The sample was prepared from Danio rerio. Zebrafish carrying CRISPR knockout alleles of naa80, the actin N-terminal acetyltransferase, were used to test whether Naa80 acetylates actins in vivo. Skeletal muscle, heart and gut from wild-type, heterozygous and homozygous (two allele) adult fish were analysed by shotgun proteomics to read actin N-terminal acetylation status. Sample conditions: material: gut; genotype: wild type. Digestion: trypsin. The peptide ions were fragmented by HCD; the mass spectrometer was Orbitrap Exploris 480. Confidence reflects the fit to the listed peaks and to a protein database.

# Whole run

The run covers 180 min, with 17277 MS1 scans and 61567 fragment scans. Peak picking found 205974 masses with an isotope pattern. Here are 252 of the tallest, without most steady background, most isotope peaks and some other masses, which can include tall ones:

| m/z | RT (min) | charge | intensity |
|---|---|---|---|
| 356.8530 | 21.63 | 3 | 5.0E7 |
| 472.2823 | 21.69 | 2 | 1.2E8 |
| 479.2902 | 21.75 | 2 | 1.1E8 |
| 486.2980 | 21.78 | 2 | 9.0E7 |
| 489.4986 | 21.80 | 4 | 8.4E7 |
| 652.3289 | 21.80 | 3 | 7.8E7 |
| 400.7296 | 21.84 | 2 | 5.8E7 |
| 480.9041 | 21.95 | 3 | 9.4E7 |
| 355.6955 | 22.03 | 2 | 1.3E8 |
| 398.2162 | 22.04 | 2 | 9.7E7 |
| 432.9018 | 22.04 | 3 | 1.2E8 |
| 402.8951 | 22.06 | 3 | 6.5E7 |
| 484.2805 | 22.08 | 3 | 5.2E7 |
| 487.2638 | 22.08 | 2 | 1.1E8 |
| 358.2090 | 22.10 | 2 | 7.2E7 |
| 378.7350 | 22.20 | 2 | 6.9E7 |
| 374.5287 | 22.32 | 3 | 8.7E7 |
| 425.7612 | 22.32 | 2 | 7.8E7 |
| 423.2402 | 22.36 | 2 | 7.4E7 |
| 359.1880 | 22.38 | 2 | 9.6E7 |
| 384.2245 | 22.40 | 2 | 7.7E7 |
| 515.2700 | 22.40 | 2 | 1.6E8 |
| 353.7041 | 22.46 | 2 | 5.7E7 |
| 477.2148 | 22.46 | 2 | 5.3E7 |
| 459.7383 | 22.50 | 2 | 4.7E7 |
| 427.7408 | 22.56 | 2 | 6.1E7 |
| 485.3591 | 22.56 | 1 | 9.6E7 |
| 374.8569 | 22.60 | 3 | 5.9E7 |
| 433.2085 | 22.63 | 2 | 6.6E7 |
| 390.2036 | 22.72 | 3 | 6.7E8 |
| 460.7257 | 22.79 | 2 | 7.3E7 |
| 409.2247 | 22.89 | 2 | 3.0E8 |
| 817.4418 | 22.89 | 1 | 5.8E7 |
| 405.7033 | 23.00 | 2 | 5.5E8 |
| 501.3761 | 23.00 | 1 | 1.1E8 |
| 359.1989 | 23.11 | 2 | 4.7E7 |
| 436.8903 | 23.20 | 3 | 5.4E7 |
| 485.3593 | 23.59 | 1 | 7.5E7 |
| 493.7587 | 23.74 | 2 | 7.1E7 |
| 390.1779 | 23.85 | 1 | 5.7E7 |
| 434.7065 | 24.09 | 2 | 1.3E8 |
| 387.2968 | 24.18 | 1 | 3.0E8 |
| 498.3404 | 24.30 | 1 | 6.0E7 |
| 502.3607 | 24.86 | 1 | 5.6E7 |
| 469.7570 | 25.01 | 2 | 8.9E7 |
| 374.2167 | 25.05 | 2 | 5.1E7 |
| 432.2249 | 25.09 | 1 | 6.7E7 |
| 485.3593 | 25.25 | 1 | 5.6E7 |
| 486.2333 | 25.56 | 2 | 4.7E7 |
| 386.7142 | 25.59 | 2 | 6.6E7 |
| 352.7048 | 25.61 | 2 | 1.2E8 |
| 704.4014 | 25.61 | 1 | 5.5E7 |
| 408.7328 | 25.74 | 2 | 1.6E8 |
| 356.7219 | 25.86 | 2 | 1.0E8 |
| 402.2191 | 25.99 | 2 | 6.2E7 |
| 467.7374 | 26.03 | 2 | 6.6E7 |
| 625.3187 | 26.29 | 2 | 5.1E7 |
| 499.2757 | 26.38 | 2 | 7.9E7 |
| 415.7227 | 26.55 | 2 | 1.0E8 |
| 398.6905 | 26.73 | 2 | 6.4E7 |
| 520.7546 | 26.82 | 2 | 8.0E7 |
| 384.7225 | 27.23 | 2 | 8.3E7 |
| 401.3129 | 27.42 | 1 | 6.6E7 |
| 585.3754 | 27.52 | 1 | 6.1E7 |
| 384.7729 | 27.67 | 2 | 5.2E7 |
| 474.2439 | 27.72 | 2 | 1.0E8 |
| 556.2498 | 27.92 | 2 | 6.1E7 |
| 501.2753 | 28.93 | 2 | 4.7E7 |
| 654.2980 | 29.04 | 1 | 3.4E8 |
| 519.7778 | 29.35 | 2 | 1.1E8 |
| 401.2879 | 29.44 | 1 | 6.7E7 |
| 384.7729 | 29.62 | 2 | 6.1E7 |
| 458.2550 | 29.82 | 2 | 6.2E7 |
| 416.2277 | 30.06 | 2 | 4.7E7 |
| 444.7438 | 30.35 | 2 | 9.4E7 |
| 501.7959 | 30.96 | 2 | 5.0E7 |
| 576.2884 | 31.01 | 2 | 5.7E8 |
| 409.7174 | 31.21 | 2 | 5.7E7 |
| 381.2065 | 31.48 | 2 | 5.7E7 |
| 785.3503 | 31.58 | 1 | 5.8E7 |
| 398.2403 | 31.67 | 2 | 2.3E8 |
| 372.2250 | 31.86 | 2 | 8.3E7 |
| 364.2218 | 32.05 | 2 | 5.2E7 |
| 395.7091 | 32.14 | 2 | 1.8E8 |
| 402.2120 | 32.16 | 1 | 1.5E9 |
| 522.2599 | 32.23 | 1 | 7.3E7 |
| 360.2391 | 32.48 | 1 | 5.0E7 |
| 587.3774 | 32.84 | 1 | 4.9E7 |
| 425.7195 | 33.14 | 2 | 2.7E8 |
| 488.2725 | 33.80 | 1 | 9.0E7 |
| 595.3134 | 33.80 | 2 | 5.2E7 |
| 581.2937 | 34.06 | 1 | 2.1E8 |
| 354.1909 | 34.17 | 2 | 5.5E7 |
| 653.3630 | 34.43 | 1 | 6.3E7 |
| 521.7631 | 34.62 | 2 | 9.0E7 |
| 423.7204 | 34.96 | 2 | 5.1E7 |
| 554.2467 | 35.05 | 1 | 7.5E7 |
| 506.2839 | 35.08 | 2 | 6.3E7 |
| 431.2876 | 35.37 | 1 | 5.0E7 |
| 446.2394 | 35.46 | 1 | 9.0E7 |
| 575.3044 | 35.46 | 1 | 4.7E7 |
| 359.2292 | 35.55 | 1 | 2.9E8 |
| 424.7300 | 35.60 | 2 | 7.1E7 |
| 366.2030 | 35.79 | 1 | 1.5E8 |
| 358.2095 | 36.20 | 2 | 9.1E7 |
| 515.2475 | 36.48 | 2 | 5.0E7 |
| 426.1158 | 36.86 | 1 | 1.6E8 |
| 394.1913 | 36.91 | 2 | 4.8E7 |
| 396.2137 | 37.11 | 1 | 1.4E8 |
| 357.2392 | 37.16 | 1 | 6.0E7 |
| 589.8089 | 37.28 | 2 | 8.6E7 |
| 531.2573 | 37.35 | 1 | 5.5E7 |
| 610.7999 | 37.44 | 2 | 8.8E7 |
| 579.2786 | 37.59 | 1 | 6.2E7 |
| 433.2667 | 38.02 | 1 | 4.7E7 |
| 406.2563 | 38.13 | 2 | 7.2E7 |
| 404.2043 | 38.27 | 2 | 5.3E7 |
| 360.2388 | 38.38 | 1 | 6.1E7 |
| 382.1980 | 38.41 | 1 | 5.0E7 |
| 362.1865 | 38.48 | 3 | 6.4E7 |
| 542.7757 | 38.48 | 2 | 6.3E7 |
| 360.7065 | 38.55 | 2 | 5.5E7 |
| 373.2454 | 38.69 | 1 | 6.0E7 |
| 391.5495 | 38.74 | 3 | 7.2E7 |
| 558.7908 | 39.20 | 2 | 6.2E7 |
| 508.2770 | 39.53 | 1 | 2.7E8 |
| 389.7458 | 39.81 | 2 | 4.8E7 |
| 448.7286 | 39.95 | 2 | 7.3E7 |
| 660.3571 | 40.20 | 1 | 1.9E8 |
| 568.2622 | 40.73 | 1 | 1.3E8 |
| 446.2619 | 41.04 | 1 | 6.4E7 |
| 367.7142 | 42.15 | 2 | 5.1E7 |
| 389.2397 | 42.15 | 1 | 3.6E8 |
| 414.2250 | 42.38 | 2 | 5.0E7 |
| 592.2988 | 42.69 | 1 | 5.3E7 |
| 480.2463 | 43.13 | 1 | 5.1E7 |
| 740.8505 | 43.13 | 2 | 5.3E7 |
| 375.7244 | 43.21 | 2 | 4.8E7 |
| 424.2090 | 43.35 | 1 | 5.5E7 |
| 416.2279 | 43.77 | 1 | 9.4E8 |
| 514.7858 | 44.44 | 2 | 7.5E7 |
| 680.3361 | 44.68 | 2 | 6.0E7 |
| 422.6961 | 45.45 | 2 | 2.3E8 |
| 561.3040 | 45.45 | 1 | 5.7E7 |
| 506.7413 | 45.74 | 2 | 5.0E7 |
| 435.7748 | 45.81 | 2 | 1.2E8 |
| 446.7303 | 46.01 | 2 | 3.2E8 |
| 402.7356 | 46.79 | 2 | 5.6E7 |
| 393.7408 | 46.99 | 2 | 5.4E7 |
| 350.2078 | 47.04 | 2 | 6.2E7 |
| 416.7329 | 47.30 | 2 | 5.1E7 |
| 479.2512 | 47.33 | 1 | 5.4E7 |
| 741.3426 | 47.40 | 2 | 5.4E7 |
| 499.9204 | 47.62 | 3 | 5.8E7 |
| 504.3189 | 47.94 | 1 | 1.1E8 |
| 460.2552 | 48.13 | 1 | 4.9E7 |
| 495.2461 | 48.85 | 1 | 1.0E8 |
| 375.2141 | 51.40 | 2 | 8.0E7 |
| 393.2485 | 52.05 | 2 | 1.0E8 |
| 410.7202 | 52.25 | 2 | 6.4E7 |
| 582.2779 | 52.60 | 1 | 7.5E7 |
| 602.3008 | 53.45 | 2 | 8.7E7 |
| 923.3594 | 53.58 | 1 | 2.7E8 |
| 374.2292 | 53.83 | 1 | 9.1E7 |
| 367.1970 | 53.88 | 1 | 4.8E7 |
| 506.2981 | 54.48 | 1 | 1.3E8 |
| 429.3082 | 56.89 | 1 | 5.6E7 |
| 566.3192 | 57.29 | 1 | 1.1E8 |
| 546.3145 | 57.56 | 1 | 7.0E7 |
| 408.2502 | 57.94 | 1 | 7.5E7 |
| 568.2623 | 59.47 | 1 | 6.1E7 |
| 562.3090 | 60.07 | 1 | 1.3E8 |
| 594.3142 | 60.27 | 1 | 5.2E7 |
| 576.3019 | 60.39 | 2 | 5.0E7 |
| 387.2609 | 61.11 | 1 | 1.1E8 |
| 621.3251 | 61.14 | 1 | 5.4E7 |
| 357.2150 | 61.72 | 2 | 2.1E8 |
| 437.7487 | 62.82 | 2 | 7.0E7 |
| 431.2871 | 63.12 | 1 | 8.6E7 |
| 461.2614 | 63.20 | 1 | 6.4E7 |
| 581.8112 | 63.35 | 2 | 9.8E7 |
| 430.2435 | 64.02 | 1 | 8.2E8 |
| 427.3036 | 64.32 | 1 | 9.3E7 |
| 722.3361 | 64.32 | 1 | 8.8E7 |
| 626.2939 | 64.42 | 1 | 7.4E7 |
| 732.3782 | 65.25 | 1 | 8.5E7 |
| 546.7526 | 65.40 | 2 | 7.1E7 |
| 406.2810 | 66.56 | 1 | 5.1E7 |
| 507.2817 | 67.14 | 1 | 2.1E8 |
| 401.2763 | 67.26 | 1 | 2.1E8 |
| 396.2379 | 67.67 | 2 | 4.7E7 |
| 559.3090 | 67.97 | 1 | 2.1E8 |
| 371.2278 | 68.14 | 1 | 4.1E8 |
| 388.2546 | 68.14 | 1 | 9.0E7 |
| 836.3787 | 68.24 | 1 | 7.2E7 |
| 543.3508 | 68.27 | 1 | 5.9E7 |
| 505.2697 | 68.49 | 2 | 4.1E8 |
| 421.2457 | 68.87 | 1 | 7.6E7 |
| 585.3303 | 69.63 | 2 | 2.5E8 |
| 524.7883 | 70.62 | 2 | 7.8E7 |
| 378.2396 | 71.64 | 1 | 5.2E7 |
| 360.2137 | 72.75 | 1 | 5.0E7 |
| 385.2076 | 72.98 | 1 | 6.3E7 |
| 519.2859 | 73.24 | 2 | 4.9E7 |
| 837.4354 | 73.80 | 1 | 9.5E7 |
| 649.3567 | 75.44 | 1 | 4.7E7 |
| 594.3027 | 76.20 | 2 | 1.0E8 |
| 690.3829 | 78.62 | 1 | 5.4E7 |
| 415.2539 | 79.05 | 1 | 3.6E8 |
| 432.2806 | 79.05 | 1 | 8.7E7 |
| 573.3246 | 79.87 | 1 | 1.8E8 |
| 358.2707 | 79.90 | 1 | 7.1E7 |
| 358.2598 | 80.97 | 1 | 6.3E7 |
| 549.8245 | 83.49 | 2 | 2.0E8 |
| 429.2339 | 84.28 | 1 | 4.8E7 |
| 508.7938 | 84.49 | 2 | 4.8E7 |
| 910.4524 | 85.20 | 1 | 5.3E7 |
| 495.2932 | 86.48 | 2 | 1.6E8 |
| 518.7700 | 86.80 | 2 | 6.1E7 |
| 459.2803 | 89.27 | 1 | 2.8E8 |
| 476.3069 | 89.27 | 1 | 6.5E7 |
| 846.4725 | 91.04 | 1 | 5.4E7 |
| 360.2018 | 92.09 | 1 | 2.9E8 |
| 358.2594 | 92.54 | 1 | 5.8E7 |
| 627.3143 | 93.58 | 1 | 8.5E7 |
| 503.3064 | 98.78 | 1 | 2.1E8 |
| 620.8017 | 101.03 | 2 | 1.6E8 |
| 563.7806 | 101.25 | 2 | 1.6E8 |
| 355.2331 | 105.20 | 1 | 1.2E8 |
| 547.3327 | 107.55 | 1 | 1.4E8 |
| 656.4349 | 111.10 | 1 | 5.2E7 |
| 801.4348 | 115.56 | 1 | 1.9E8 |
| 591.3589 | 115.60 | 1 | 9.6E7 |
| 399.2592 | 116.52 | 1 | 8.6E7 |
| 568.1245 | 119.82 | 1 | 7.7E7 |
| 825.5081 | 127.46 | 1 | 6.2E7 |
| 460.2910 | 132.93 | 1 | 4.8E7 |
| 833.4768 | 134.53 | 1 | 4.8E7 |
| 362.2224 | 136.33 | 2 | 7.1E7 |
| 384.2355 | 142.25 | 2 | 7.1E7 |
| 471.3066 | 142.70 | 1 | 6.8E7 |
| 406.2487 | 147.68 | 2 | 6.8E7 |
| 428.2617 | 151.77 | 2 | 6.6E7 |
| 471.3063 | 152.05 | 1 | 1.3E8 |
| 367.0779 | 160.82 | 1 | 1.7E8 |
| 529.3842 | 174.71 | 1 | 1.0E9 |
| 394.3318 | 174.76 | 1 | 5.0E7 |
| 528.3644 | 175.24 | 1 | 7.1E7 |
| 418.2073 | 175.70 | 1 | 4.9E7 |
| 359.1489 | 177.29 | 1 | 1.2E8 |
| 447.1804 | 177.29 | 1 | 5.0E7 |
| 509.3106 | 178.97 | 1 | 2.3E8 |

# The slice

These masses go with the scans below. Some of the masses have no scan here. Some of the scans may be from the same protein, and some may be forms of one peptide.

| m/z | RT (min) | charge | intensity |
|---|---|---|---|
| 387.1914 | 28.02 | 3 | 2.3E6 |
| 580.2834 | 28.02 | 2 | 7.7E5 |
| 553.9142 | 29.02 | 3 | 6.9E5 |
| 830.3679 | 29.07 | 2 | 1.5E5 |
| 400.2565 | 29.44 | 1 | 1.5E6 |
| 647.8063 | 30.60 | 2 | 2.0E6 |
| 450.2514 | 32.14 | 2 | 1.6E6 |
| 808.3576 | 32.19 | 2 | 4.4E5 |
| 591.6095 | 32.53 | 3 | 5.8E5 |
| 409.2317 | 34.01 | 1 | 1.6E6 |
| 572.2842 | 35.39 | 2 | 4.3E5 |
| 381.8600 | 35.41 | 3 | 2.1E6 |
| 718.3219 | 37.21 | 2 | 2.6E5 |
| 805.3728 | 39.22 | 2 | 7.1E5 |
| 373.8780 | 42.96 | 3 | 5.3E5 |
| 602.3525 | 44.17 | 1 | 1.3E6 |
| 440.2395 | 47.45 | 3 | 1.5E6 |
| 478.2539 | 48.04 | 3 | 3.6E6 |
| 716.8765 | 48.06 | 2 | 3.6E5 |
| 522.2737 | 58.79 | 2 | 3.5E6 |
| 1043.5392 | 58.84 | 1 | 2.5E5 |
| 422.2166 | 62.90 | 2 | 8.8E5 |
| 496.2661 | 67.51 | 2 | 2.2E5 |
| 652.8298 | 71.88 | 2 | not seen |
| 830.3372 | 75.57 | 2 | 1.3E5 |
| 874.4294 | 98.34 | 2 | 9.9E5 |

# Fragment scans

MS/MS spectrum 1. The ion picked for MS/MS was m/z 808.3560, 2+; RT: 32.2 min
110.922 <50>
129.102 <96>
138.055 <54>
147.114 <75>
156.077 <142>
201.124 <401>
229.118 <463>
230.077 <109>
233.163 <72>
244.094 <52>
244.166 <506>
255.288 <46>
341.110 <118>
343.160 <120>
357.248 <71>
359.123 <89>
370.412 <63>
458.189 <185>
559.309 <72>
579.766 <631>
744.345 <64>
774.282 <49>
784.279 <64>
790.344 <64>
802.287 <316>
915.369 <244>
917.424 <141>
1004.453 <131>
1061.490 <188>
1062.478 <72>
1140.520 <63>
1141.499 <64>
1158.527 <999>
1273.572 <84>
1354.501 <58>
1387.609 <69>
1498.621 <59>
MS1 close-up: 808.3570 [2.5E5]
Top candidate: VENDPGSNEDSDIPK (0.99)
Peak annotations:
  129.102 y1-H2O+
  147.114 y1+
  201.124 a2+
  229.118 b2+
  230.077 internal-ND
  244.094 internal-EN
  244.166 y2+
  341.110 internal-END-H2O
  343.160 b3+
  357.248 y3+
  359.123 internal-END
  458.189 b4+
  559.309 y5+
  579.766 y11++
  917.424 y8+
  1004.453 y9+
  1061.490 y10+
  1140.520 y11-H2O+
  1141.499 y11-NH3+
  1158.527 y11+
  1273.572 y12+
  1387.609 y13+
  1498.621 y14-H2O+

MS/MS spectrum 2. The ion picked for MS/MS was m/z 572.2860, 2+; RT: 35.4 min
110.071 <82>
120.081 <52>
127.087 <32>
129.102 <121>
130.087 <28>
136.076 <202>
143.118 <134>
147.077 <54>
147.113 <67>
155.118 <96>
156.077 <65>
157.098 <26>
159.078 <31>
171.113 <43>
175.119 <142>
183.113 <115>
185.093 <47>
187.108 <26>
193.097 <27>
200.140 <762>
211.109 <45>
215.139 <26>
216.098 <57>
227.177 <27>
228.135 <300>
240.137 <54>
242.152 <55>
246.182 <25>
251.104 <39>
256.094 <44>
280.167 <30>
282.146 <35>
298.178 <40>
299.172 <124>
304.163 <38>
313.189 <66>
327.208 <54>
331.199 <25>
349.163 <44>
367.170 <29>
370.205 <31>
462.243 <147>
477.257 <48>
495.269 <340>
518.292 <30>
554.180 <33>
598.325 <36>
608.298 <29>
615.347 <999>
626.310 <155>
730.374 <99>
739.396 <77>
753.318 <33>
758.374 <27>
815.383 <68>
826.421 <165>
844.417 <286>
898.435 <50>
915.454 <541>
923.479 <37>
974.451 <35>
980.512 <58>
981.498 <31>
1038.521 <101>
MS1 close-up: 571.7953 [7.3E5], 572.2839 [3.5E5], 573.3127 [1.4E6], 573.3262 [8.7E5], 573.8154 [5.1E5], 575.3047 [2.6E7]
Top candidate: YGPSLMPGGHK (0.99)
Peak annotations:
  110.071 imm H
  129.102 y1-H2O+
  130.087 y1-NH3+
  136.076 imm Y
  147.113 y1+
  193.097 a2+
  280.167 internal-PSL-H2O
  298.178 internal-PSL
  349.163 internal-PGGH
  370.205 y7++
  462.243 y9++
  495.269 y5+
  626.310 y6+
  739.396 y7+
  826.421 y8+
  923.479 y9+

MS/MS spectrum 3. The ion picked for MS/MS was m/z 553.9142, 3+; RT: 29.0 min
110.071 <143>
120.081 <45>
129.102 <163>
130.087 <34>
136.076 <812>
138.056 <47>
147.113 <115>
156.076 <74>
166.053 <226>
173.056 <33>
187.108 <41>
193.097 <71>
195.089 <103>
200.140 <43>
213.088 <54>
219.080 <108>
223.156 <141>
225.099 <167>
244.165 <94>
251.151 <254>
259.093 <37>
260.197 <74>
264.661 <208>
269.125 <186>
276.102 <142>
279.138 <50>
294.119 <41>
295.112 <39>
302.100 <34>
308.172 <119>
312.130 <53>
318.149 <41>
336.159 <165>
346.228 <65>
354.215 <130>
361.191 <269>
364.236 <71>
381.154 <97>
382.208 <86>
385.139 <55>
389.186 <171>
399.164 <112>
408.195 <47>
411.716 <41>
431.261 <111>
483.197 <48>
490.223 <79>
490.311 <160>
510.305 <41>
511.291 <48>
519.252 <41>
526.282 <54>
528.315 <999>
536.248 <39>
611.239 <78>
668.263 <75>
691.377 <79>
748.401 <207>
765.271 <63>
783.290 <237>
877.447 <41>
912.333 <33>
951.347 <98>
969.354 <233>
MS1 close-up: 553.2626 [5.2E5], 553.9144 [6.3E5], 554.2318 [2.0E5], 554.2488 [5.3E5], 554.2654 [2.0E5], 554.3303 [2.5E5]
Top candidate: SHSSPDGDEGYPGNLK (0.99)
Peak annotations:
  110.071 imm H
  129.102 y1-H2O+
  130.087 y1-NH3+
  136.076 imm Y
  147.113 y1+
  173.056 internal-DG
  213.088 internal-PD
  225.099 b2+
  260.197 y2+
  264.661 y5++
  269.125 internal-PGN
  294.119 b3-H2O+
  302.100 internal-GDE
  312.130 b3+
  381.154 b4-H2O+
  382.208 internal-PGNL
  399.164 b4+
  431.261 y4+
  511.291 y5-NH3+
  528.315 y5+
  611.239 b6+
  668.263 b7+
  691.377 y6+
  748.401 y7+
  783.290 b8+
  877.447 y8+
  912.333 b9+
  951.347 b10-H2O+
  969.354 b10+

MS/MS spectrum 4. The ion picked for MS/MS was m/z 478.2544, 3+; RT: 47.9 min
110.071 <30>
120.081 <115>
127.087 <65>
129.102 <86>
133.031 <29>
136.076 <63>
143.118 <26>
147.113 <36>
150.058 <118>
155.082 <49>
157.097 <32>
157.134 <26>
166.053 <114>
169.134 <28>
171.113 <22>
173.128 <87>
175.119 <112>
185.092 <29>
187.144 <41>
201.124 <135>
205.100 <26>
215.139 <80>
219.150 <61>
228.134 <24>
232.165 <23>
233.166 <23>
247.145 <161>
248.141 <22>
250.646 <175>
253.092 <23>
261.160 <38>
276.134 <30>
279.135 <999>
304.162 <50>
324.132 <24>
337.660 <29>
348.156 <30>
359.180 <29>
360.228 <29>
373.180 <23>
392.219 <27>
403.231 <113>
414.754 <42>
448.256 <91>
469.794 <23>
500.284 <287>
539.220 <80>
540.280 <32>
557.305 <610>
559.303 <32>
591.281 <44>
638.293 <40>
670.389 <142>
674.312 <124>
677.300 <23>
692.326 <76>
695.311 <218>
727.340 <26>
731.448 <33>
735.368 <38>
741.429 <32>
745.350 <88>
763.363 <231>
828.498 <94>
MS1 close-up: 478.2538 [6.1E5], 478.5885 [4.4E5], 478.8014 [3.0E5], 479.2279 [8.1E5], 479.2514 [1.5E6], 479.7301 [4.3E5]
Top candidate: KEEFGTALGPVER (0.99)
Peak annotations:
  120.081 imm F
  127.087 internal-GP-CO
  143.118 internal-LG-CO
  155.082 internal-GP
  171.113 internal-LG
  175.119 y1+
  185.092 b3-H2O++
  250.646 y4++
  304.162 y2+
  337.660 b6-H2O++
  373.180 b7-H2O++
  403.231 y3+
  500.284 y4+
  540.280 y5-NH3+
  557.305 y5+
  591.281 b5+
  670.389 y6+
  674.312 b6-H2O+
  692.326 b6+
  735.368 a7+
  741.429 y7+
  745.350 b7-H2O+
  763.363 b7+

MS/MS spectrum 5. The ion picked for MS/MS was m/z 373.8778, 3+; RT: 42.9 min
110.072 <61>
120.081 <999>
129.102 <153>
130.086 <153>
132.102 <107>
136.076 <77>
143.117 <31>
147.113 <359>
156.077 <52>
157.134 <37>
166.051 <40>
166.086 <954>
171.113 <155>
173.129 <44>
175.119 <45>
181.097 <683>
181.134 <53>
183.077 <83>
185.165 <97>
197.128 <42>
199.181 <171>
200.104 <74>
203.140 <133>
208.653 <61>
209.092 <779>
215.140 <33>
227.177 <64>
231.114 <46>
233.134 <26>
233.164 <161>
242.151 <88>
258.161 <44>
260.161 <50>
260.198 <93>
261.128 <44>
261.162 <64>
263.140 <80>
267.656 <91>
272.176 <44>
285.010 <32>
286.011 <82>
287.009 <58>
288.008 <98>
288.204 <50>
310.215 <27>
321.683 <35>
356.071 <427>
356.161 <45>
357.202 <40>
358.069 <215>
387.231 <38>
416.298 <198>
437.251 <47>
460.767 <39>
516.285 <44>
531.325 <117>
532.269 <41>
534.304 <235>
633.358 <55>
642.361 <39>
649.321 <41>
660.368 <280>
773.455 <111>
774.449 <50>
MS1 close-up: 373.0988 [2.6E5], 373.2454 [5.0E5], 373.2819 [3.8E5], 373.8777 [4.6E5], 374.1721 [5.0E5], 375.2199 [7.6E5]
Top candidate: AQFLEDIRK (0.98)
Peak annotations:
  120.081 imm F
  129.102 y1-H2O+
  130.086 y1-NH3+
  147.113 y1+
  183.077 b2-NH3+
  200.104 b2+
  208.653 y3++
  321.683 y5-H2O++
  387.231 y6++
  416.298 y3+
  460.767 y7++
  516.285 y8-NH3++
  531.325 y4+
  642.361 y5-H2O+
  660.368 y5+
  773.455 y6+

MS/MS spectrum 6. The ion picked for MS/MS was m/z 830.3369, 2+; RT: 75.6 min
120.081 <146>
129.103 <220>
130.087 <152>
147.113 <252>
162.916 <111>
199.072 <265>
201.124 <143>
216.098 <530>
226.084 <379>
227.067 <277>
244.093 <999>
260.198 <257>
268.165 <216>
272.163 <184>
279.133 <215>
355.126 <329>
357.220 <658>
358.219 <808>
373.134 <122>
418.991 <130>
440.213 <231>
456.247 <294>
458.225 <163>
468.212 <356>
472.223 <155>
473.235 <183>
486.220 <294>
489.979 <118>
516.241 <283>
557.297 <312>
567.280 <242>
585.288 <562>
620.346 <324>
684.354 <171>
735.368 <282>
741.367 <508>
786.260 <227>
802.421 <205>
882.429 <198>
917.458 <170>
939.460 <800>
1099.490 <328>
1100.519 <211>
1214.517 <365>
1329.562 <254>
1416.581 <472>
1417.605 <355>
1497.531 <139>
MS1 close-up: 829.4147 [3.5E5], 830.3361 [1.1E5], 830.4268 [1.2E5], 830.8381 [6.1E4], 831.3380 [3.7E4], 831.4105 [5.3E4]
Top candidate: NESDDC[+57.0215]GFDSC[+57.0215]LIK (0.99)
Peak annotations:
  120.081 imm F
  129.103 y1-H2O+
  130.087 y1-NH3+
  147.113 y1+
  216.098 a2+
  226.084 b2-H2O+
  227.067 b2-NH3+
  244.093 b2+
  260.198 y2+
  620.346 y5+
  735.368 y6+
  882.429 y7+
  939.460 y8+
  1099.490 y9+
  1214.517 y10+
  1329.562 y11+
  1416.581 y12+

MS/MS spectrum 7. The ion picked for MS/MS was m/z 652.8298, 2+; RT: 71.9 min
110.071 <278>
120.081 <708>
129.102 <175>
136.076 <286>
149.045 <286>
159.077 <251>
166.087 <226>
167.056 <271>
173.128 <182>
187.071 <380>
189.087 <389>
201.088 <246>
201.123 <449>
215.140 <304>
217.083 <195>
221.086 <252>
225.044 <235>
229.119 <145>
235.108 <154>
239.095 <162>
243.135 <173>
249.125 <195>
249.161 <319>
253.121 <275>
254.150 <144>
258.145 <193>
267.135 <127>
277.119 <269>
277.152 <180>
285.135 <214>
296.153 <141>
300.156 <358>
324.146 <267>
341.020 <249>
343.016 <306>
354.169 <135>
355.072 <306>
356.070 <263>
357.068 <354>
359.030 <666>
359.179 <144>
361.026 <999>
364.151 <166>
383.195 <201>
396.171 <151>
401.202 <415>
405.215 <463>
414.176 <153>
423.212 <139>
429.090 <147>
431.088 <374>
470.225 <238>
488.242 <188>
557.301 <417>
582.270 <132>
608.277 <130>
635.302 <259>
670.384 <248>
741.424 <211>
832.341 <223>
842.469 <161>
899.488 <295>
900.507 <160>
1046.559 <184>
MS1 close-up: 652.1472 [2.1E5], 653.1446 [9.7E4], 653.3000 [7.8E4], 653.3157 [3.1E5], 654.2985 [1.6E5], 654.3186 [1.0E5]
Relative to scan 4, this peptide measures about 128.10 Da lighter. The peaks in common include scan 4's y5+, y6+ and y7+.
Top candidate: EEFGTALGPVER (0.90)
Peak annotations:
  120.081 imm F
  557.301 y5+
  670.384 y6+
  741.424 y7+
  842.469 y8+
  899.488 y9+
  1046.559 y10+

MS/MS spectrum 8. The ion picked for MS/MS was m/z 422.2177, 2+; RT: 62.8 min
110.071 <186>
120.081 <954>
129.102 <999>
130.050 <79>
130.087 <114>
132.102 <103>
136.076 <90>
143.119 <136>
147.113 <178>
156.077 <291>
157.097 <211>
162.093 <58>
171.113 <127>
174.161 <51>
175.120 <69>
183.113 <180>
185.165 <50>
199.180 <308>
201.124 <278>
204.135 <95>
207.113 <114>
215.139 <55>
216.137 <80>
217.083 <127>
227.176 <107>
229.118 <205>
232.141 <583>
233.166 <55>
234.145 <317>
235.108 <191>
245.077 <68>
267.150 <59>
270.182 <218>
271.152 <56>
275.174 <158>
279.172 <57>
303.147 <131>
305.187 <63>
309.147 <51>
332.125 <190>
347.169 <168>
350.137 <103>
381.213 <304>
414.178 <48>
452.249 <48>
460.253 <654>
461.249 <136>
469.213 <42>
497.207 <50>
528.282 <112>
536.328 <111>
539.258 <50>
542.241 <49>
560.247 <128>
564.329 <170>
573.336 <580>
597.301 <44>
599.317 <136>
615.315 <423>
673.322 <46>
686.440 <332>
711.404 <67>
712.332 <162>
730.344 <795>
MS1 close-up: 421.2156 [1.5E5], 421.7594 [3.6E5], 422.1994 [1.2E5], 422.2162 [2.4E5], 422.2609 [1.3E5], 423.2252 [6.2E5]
Top candidate: LDSFFSK (0.99)
Peak annotations:
  120.081 imm F
  129.102 y1-H2O+
  130.087 y1-NH3+
  147.113 y1+
  201.124 a2+
  216.137 y2-H2O+
  229.118 b2+
  234.145 y2+
  332.125 internal-DSF-H2O
  350.137 internal-DSF
  381.213 y3+
  497.207 internal-DSFF
  528.282 y4+
  597.301 y5-H2O+
  615.315 y5+
  712.332 y6-H2O+
  730.344 y6+

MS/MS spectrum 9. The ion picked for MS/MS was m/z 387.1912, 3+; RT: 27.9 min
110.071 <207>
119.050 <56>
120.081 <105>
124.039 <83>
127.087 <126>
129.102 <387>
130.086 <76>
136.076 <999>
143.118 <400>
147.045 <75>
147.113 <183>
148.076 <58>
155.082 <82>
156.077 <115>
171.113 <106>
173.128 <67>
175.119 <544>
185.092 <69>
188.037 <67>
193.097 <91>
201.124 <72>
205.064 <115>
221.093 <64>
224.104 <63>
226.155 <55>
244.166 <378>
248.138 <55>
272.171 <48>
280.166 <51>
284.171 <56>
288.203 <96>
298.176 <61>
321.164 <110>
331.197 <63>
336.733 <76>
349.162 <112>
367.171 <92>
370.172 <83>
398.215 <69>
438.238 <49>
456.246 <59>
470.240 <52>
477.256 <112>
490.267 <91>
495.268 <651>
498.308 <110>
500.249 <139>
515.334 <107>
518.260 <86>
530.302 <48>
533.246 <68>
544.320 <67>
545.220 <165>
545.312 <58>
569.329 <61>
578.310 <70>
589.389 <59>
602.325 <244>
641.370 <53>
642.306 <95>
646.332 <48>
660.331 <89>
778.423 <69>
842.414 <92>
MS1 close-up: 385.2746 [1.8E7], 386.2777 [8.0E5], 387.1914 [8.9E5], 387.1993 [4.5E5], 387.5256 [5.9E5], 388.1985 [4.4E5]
Compared with scan 2, the neutral mass is about 15.99 Da heavier. Shared peaks include that scan's y1+ and y5+. Moved by the same mass, divided by the ion's charge: that scan's y6+ to 642.306, y8+ to 842.414, y9++ to 470.240.
Top candidate: YGPSLM[+15.9949]PGGHK (0.99)
Peak annotations:
  110.071 imm H
  129.102 y1-H2O+
  130.086 y1-NH3+
  136.076 imm Y
  147.113 y1+
  193.097 a2+
  221.093 b2+
  248.138 y5++
  280.166 internal-PSL-H2O
  284.171 y2+
  298.176 internal-PSL
  349.162 internal-PGGH
  398.215 y4+
  438.238 y9-CH4SO++
  470.240 y9++
  490.267 a5+
  495.268 y5+
  500.249 b5-H2O+
  518.260 b5+
  578.310 y6-CH4SO+
  642.306 y6+
  778.423 y8-CH4SO+
  842.414 y8+

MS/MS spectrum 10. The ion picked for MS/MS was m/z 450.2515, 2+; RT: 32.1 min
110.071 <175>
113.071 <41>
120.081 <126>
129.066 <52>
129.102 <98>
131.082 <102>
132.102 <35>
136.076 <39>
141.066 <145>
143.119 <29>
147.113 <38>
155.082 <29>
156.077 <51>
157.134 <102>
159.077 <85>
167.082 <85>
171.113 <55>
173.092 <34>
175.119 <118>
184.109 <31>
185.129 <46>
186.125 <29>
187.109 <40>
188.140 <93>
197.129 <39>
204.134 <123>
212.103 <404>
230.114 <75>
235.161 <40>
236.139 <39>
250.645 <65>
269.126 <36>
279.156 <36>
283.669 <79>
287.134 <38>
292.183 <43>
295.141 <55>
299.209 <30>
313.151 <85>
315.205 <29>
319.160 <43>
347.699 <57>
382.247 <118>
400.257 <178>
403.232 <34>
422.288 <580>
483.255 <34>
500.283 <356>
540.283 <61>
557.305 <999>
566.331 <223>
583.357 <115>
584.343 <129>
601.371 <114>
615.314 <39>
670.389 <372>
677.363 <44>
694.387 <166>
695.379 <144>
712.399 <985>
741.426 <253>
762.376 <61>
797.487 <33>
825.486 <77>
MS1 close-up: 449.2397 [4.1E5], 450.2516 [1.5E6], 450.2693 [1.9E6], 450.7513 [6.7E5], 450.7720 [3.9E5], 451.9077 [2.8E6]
Compared with scan 7, the neutral mass is about 405.16 Da lighter. The peaks in common include scan 7's y5+, y6+ and y7+.
Top candidate: GTALGPVER (0.99)
Peak annotations:
  131.082 a2+
  141.066 b2-H2O+
  159.077 b2+
  175.119 y1+
  212.103 b3-H2O+
  230.114 b3+
  250.645 y4++
  279.156 y5++
  287.134 y2-NH3+
  403.232 y3+
  483.255 y4-NH3+
  500.283 y4+
  540.283 y5-NH3+
  557.305 y5+
  670.389 y6+
  741.426 y7+

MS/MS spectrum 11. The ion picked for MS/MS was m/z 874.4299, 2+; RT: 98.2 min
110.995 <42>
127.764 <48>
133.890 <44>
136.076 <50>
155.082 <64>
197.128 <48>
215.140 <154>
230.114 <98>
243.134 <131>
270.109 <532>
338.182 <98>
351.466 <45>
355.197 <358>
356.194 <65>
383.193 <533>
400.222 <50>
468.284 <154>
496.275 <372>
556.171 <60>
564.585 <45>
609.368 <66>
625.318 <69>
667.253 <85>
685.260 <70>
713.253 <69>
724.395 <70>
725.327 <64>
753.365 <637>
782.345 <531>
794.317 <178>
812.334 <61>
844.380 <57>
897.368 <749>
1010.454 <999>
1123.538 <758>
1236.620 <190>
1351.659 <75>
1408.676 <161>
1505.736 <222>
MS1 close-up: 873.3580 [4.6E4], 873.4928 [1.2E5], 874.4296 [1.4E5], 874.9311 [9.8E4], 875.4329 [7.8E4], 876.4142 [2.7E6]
Top candidate: LEPGDIIIDGGNSEYR (0.99)
Peak annotations:
  136.076 imm Y
  155.082 internal-PG
  215.140 a2+
  243.134 b2+
  270.109 internal-PGD
  338.182 y2+
  383.193 internal-PGDI
  496.275 internal-PGDII
  625.318 b6+
  725.327 y6+
  753.365 y14++
  782.345 y7+
  897.368 y8+
  1010.454 y9+
  1123.538 y10+
  1236.620 y11+
  1351.659 y12+
  1408.676 y13+
  1505.736 y14+

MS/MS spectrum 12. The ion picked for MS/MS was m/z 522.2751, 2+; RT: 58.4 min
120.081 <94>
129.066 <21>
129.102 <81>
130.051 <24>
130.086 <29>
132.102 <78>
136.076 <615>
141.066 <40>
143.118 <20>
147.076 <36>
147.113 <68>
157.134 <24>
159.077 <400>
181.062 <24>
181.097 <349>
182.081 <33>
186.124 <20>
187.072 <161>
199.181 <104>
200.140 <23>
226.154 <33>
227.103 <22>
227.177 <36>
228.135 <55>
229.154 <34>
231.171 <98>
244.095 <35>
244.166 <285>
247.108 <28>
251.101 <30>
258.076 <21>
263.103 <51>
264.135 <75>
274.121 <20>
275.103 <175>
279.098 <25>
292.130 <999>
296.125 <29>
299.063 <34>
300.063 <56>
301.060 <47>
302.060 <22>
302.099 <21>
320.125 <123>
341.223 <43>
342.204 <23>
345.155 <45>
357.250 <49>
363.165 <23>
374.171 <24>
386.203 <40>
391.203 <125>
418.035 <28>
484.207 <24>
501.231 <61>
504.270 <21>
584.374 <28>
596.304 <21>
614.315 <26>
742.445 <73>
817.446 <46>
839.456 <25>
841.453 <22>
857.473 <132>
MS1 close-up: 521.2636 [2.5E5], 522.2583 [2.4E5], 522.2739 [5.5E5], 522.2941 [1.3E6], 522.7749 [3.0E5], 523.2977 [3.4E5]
Top candidate: DADGTNLLPK (0.99)
Peak annotations:
  129.102 y1-H2O+
  130.086 y1-NH3+
  147.113 y1+
  159.077 a2+
  187.072 b2+
  226.154 y2-H2O+
  244.095 internal-ADG
  244.166 y2+
  302.099 b3+
  357.250 y3+
  386.203 internal-GTNL
  584.374 y5+
  742.445 y7+
  839.456 y8-H2O+
  857.473 y8+

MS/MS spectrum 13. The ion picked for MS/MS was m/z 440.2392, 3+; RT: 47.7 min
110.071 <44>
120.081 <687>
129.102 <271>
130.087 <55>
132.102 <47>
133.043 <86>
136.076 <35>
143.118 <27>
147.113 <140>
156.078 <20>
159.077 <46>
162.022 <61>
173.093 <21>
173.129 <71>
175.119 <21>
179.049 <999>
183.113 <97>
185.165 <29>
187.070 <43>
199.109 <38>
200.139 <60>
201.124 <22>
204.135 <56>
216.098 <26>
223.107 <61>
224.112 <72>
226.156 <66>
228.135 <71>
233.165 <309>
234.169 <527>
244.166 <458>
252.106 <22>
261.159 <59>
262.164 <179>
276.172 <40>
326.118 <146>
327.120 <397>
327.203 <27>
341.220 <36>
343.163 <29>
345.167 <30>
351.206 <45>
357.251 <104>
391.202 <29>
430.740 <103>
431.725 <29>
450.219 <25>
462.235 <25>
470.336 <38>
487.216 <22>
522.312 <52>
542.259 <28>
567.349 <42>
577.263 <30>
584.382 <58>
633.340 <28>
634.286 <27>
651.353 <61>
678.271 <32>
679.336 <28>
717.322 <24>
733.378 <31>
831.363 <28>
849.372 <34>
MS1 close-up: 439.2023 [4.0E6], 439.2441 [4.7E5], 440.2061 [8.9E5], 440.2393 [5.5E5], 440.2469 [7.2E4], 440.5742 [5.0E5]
Compared with scan 12, the neutral mass is about 275.16 Da heavier. Shared peaks include scan 12's y1+, y2+, y3+ and y5+. Moved by the same mass: scan 12's b2+ to 462.235 (b4+ here), b3+ to 577.263 (b5+ here).
Top candidate: FKDADGTNLLPK (0.99)
Peak annotations:
  120.081 imm F
  129.102 y1-H2O+
  130.087 y1-NH3+
  147.113 y1+
  223.107 b4-NH3++
  226.156 y2-H2O+
  244.166 y2+
  276.172 b2+
  341.220 internal-NLL
  357.251 y3+
  391.202 b3+
  462.235 b4+
  470.336 y4+
  567.349 y5-NH3+
  577.263 b5+
  584.382 y5+
  634.286 b6+
  717.322 b7-H2O+
  831.363 b8-H2O+
  849.372 b8+

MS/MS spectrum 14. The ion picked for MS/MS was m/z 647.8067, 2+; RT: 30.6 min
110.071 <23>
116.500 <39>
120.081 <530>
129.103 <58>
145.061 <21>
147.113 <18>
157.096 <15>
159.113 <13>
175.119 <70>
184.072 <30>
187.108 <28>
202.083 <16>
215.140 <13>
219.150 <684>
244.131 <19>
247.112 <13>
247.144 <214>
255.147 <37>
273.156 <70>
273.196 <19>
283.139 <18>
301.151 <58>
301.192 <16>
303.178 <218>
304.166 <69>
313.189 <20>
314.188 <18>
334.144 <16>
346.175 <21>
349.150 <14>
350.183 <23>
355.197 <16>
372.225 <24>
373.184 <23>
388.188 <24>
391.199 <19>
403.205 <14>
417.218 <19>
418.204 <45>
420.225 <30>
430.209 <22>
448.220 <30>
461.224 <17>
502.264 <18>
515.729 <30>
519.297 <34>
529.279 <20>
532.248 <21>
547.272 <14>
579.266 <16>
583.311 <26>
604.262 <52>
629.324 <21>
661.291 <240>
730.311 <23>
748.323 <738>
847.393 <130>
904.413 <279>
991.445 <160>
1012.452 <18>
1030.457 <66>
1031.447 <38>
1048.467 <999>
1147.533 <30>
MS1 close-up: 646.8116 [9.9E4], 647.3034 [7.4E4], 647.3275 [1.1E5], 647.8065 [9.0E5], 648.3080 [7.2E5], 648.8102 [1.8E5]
Top candidate: FVGSGVSGGEDGAR (0.99)
Peak annotations:
  120.081 imm F
  129.103 internal-VG-CO
  145.061 internal-GS
  157.096 internal-VG
  159.113 internal-VS-CO
  175.119 y1+
  184.072 internal-GSG-H2O
  187.108 internal-VS
  202.083 internal-GSG
  219.150 a2+
  244.131 internal-VGS
  247.144 b2+
  301.151 internal-VGSG
  303.178 y3+
  304.166 b3+
  373.184 b4-H2O+
  391.199 b4+
  418.204 y4+
  420.225 a5+
  430.209 b5-H2O+
  448.220 b5+
  515.729 y12-H2O++
  529.279 b6-H2O+
  661.291 y7+
  730.311 y8-H2O+
  748.323 y8+
  847.393 y9+
  904.413 y10+
  991.445 y11+
  1030.457 y12-H2O+
  1031.447 b12-H2O+
  1048.467 y12+
  1147.533 y13+

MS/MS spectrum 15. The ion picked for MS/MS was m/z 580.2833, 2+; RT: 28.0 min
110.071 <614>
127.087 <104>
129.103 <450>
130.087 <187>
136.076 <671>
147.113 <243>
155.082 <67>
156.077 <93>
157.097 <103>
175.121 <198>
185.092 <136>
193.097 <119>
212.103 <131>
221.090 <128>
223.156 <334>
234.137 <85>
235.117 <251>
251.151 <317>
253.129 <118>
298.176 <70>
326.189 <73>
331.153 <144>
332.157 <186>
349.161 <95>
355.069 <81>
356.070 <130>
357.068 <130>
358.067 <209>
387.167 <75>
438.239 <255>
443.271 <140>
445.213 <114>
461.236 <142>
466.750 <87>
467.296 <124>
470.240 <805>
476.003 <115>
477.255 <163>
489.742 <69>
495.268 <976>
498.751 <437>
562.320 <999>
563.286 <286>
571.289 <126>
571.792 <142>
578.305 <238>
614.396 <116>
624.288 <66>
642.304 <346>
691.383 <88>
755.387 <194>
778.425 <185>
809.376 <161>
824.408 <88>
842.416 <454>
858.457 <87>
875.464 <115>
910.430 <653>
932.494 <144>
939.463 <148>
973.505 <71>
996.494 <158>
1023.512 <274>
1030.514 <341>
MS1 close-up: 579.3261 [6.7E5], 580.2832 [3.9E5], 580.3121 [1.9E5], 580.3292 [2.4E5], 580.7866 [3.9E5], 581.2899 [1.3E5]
Same neutral mass as scan 9, in a different charge state and at about the same time. Shared peaks include scan 9's b2+, y1+, y5+, y6+, y8+ and y9++.
Top candidate: YGPSLM[+15.9949]PGGHK (0.99)
Peak annotations:
  110.071 imm H
  127.087 internal-GP-CO
  129.103 y1-H2O+
  130.087 y1-NH3+
  136.076 imm Y
  147.113 y1+
  155.082 internal-GP
  157.097 internal-PS-CO
  185.092 internal-PS
  193.097 a2+
  212.103 internal-PGG
  221.090 b2+
  298.176 internal-PSL
  349.161 internal-PGGH
  387.167 b4-H2O+
  438.239 y9-CH4SO++
  445.213 internal-PSLM[+15.9949]
  461.236 y9-H2O++
  466.750 y10-CH4SO++
  470.240 y9++
  489.742 y10-H2O++
  495.268 y5+
  498.751 y10++
  578.305 y6-CH4SO+
  642.304 y6+
  755.387 y7+
  778.425 y8-CH4SO+
  824.408 y8-H2O+
  842.416 y8+
  932.494 y10-CH4SO+
  996.494 y10+

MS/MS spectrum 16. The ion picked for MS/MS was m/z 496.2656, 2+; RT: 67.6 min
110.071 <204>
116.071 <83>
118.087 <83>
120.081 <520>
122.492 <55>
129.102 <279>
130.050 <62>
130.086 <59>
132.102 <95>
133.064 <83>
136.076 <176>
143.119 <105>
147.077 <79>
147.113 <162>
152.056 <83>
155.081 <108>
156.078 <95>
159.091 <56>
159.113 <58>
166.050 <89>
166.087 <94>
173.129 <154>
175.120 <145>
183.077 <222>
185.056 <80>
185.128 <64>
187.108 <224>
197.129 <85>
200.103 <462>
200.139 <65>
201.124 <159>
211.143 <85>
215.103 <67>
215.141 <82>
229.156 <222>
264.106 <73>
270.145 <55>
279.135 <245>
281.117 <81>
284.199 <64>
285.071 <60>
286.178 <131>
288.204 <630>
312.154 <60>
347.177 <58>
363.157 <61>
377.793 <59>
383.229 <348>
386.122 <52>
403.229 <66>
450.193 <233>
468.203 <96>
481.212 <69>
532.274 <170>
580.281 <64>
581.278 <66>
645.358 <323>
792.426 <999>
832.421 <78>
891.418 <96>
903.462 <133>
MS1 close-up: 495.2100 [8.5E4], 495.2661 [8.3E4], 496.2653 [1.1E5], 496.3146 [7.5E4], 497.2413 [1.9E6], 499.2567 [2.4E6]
Compared with scan 5, this peptide measures about 128.09 Da lighter. Recurring here: that scan's b2+. Moved by the same mass: scan 5's y3+ to 288.204 (y2+ here), y4+ to 403.229 (y3+ here), y5+ to 532.274 (y4+ here), y6+ to 645.358 (y5+ here).
Top candidate: AQFLEDIR (0.99)
Peak annotations:
  120.081 imm F
  175.120 y1+
  183.077 b2-NH3+
  200.103 b2+
  288.204 y2+
  403.229 y3+
  532.274 y4+
  645.358 y5+
  792.426 y6+
  903.462 y7-NH3+

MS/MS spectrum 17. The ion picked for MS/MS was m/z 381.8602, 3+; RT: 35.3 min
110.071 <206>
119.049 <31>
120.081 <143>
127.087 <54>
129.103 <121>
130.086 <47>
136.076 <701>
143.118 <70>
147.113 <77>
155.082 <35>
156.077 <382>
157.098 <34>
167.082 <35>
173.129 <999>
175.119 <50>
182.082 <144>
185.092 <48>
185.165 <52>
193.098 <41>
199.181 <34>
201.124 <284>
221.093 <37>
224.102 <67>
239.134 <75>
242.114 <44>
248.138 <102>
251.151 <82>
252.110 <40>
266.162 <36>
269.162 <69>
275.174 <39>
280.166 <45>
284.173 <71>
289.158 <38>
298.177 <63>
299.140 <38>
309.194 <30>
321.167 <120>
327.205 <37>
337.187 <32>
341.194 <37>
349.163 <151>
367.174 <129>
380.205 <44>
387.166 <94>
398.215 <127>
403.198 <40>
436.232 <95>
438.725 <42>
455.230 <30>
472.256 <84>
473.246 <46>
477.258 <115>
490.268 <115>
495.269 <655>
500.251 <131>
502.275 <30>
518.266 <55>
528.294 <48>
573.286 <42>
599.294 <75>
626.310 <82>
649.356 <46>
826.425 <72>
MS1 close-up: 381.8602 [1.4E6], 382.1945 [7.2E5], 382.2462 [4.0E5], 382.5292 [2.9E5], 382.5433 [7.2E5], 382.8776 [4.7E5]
The same neutral mass as scan 2, at another charge and at about the same time. Shared peaks include that scan's y1+, y5+, y6+ and y8+.
Top candidate: YGPSLMPGGHK (0.99)
Peak annotations:
  110.071 imm H
  129.103 y1-H2O+
  130.086 y1-NH3+
  136.076 imm Y
  147.113 y1+
  193.098 a2+
  221.093 b2+
  224.102 internal-GPS-H2O
  242.114 internal-GPS
  248.138 y5++
  252.110 internal-GGH
  266.162 y2-H2O+
  280.166 internal-PSL-H2O
  284.173 y2+
  298.177 internal-PSL
  341.194 y3+
  349.163 internal-PGGH
  380.205 y4-H2O+
  387.166 b4-H2O+
  398.215 y4+
  490.268 a5+
  495.269 y5+
  500.251 b5-H2O+
  518.266 b5+
  626.310 y6+
  826.425 y8+

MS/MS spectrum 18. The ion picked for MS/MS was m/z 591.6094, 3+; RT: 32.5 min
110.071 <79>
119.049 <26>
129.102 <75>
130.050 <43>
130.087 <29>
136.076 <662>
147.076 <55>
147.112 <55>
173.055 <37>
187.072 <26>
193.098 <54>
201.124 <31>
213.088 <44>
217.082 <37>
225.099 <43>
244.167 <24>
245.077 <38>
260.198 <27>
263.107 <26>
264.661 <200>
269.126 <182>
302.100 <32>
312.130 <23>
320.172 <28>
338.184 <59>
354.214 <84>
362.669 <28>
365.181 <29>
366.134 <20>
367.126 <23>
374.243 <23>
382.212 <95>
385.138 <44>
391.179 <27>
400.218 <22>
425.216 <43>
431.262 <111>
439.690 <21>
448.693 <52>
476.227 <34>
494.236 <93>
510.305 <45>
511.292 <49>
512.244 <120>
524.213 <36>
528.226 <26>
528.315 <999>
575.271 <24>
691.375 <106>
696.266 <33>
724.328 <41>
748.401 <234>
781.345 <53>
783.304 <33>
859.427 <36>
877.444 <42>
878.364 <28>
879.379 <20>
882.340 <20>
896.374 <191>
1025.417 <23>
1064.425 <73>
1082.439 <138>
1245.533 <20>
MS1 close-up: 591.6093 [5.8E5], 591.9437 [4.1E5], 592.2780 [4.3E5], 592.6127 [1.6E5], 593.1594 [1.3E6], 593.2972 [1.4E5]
Compared with scan 3, the neutral mass is about 113.09 Da heavier. Recurring here: scan 3's y1+, y2+, y4+, y5+, y5++, y6+, y7+ and y8+. Moved by the same mass: that scan's b2+ to 338.184 (b3+ here), b3+ to 425.216 (b4+ here), b4+ to 512.244 (b5+ here), b6+ to 724.328 (b7+ here), b7+ to 781.345 (b8+ here).
Top candidate: LSHSSPDGDEGYPGNLK (0.99)
Peak annotations:
  110.071 imm H
  129.102 y1-H2O+
  130.087 y1-NH3+
  136.076 imm Y
  147.112 y1+
  173.055 internal-DG
  187.072 internal-EG
  201.124 b2+
  213.088 internal-PD
  217.082 internal-DE-CO
  225.099 internal-SH
  245.077 internal-DE
  260.198 y2+
  264.661 y5++
  269.126 internal-PGN
  302.100 internal-GDE
  312.130 internal-SHS
  320.172 b3-H2O+
  338.184 b3+
  362.669 b7++
  374.243 y3+
  382.212 internal-PGNL
  385.138 internal-PDGD
  391.179 b8++
  425.216 b4+
  431.262 y4+
  439.690 b9-H2O++
  448.693 b9++
  494.236 b5-H2O+
  511.292 y5-NH3+
  512.244 b5+
  528.315 y5+
  691.375 y6+
  724.328 b7+
  748.401 y7+
  781.345 b8+
  859.427 y8-H2O+
  877.444 y8+
  878.364 b9-H2O+
  896.374 b9+
  1025.417 b10+
  1064.425 b11-H2O+
  1082.439 b11+

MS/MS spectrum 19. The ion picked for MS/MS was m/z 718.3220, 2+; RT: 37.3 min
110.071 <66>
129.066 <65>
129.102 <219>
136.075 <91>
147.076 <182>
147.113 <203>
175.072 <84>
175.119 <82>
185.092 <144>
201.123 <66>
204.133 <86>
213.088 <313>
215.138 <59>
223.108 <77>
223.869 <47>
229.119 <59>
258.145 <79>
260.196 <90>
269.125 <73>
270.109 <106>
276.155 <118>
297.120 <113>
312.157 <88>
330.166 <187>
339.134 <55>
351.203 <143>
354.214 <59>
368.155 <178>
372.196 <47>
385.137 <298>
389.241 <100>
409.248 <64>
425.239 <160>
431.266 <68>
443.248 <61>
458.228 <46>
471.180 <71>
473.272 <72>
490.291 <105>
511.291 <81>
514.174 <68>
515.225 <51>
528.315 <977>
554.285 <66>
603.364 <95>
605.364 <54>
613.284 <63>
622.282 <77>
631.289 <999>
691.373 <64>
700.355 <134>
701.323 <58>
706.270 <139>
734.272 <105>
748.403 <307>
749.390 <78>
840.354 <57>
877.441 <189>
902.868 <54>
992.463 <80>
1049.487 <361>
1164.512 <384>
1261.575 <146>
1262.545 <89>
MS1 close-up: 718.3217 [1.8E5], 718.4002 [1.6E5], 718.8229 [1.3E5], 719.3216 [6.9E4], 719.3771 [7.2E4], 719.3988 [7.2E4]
Against scan 3, the neutral mass is about 224.09 Da lighter. Recurring here: scan 3's y1+, y2+, y4+, y5+, y6+, y7+ and y8+. Moved by the same mass: scan 3's b4+ to 175.072 (b2+ here).
Top candidate: SSPDGDEGYPGNLK (0.99)
Peak annotations:
  129.102 y1-H2O+
  136.075 imm Y
  147.076 a2+
  147.113 y1+
  175.072 b2+
  185.092 internal-SP
  213.088 internal-PD
  260.196 y2+
  269.125 internal-PGN
  270.109 internal-PDG
  385.137 internal-PDGD
  431.266 y4+
  511.291 y5-NH3+
  528.315 y5+
  622.282 y12-H2O++
  631.289 y12++
  691.373 y6+
  748.403 y7+
  877.441 y8+
  992.463 y9+
  1049.487 y10+
  1164.512 y11+
  1261.575 y12+

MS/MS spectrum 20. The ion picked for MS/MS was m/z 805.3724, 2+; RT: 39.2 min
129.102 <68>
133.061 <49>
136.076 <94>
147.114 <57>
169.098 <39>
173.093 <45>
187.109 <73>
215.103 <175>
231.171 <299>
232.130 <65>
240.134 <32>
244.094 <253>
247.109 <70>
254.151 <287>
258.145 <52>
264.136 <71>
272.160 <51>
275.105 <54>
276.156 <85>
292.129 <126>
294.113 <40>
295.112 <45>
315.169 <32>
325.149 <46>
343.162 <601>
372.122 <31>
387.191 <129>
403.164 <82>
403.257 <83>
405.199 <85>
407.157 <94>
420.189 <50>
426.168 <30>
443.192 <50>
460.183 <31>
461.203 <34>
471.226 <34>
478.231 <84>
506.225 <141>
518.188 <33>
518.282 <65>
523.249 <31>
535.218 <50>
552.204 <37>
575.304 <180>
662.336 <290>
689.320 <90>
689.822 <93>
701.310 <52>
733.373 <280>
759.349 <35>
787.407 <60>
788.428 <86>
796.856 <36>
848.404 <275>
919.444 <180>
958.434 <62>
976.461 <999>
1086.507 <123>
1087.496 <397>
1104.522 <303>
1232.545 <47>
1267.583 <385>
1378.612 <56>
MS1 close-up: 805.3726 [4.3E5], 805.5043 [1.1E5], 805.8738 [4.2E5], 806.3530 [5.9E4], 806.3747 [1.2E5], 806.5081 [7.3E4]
Top candidate: VDQYQGADASGLEEK (0.99)
Peak annotations:
  129.102 y1-H2O+
  136.076 imm Y
  147.114 y1+
  187.109 a2+
  215.103 b2+
  244.094 internal-DQ
  258.145 y2-H2O+
  264.136 internal-QY-CO
  276.156 y2+
  292.129 internal-QY
  315.169 a3+
  325.149 b3-H2O+
  343.162 b3+
  387.191 y3-H2O+
  405.199 y3+
  407.157 internal-DQY
  420.189 internal-QYQ
  478.231 a4+
  506.225 b4+
  518.282 y4+
  535.218 internal-DQYQ
  575.304 y5+
  662.336 y6+
  689.320 y13-H2O++
  689.822 y13-H2O++ 13C
  733.373 y7+
  796.856 parent-NH3++
  848.404 y8+
  919.444 y9+
  976.461 y10+
  1086.507 y11-H2O+
  1087.496 y11-NH3+
  1104.522 y11+
  1267.583 y12+
  1378.612 y13-NH3+

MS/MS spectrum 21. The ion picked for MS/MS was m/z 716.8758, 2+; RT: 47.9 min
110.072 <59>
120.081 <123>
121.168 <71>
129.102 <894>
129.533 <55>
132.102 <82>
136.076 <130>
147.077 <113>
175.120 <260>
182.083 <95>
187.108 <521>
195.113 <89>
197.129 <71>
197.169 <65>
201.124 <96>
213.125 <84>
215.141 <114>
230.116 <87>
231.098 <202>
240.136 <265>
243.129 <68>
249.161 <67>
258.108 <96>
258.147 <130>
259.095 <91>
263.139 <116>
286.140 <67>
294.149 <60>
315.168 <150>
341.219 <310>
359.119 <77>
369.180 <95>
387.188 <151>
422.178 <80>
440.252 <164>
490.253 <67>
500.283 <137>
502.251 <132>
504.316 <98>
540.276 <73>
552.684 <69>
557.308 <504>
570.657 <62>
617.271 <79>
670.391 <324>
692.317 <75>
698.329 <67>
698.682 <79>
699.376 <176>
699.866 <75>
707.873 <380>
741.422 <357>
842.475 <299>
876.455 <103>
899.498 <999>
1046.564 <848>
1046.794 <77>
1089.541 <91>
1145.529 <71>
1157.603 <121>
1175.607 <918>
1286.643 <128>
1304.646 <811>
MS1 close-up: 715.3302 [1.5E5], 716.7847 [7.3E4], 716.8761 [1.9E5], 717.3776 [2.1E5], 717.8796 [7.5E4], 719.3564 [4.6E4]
Same neutral mass as scan 4, in a different charge state and at about the same time. The peaks in common include scan 4's b6+, y1+, y4+, y5+, y6+ and y7+.
Top candidate: KEEFGTALGPVER (0.99)
Peak annotations:
  120.081 imm F
  175.120 y1+
  197.129 internal-PV
  230.116 internal-GTA
  231.098 internal-EE-CO
  240.136 b2-H2O+
  258.147 b2+
  259.095 internal-EE
  369.180 b3-H2O+
  387.188 b3+
  500.283 y4+
  540.276 y5-NH3+
  557.308 y5+
  670.391 y6+
  692.317 b6+
  707.873 parent-H2O++
  741.422 y7+
  842.475 y8+
  876.455 b8+
  899.498 y9+
  1046.564 y10+
  1157.603 y11-H2O+
  1175.607 y11+
  1286.643 y12-H2O+
  1304.646 y12+

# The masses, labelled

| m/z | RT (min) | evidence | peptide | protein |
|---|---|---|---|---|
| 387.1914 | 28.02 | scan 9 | YGPSLM[+15.9949]PGGHK | pgd |
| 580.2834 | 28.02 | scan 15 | YGPSLM[+15.9949]PGGHK | pgd |
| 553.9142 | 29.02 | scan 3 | SHSSPDGDEGYPGNLK | galm |
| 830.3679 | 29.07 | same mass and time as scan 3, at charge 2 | SHSSPDGDEGYPGNLK | galm |
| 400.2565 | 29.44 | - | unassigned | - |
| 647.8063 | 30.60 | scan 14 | FVGSGVSGGEDGAR | pgd |
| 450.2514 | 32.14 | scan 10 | GTALGPVER | galm |
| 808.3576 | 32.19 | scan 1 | VENDPGSNEDSDIPK | txnl1 |
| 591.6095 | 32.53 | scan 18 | LSHSSPDGDEGYPGNLK | galm |
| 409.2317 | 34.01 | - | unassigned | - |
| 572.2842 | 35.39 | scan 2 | YGPSLMPGGHK | pgd |
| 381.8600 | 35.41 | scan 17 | YGPSLMPGGHK | pgd |
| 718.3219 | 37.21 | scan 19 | SSPDGDEGYPGNLK | galm |
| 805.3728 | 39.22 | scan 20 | VDQYQGADASGLEEK | txnl1 |
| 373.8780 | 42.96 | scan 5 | AQFLEDIRK | pgd |
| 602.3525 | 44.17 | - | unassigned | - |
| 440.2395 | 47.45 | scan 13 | FKDADGTNLLPK | pgd |
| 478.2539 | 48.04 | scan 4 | KEEFGTALGPVER | galm |
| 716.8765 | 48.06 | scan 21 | KEEFGTALGPVER | galm |
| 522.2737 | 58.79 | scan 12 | DADGTNLLPK | pgd |
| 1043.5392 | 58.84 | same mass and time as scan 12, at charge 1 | DADGTNLLPK | pgd |
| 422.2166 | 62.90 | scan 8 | LDSFFSK | pgd |
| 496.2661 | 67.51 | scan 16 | AQFLEDIR | pgd |
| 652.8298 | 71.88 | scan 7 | EEFGTALGPVER | galm |
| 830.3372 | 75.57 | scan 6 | NESDDC[+57.0215]GFDSC[+57.0215]LIK | txnl1 |
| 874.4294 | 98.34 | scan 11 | LEPGDIIIDGGNSEYR | pgd |

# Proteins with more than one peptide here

- Scans 1, 6 and 20: 3 peptides of Thioredoxin-like 1 (txnl1, F6NTA0). These scans cover residues 88-102, 107-121 and 139-152 of its 289 residues.
- Scans 2, 5, 8, 9, 11, 12, 13, 14, 15, 16 and 17: 8 peptides of 6-phosphogluconate dehydrogenase, decarboxylating (pgd, F1Q883). These scans cover residues 120-135, 151-175, 270-281, 345-353 and 419-425 of its 511 residues.
- Scans 3, 4, 7, 10, 18, 19 and 21: 6 peptides of Aldose 1-epimerase (galm, Q6DHD6). These scans cover residues 6-18 and 126-142 of its 342 residues.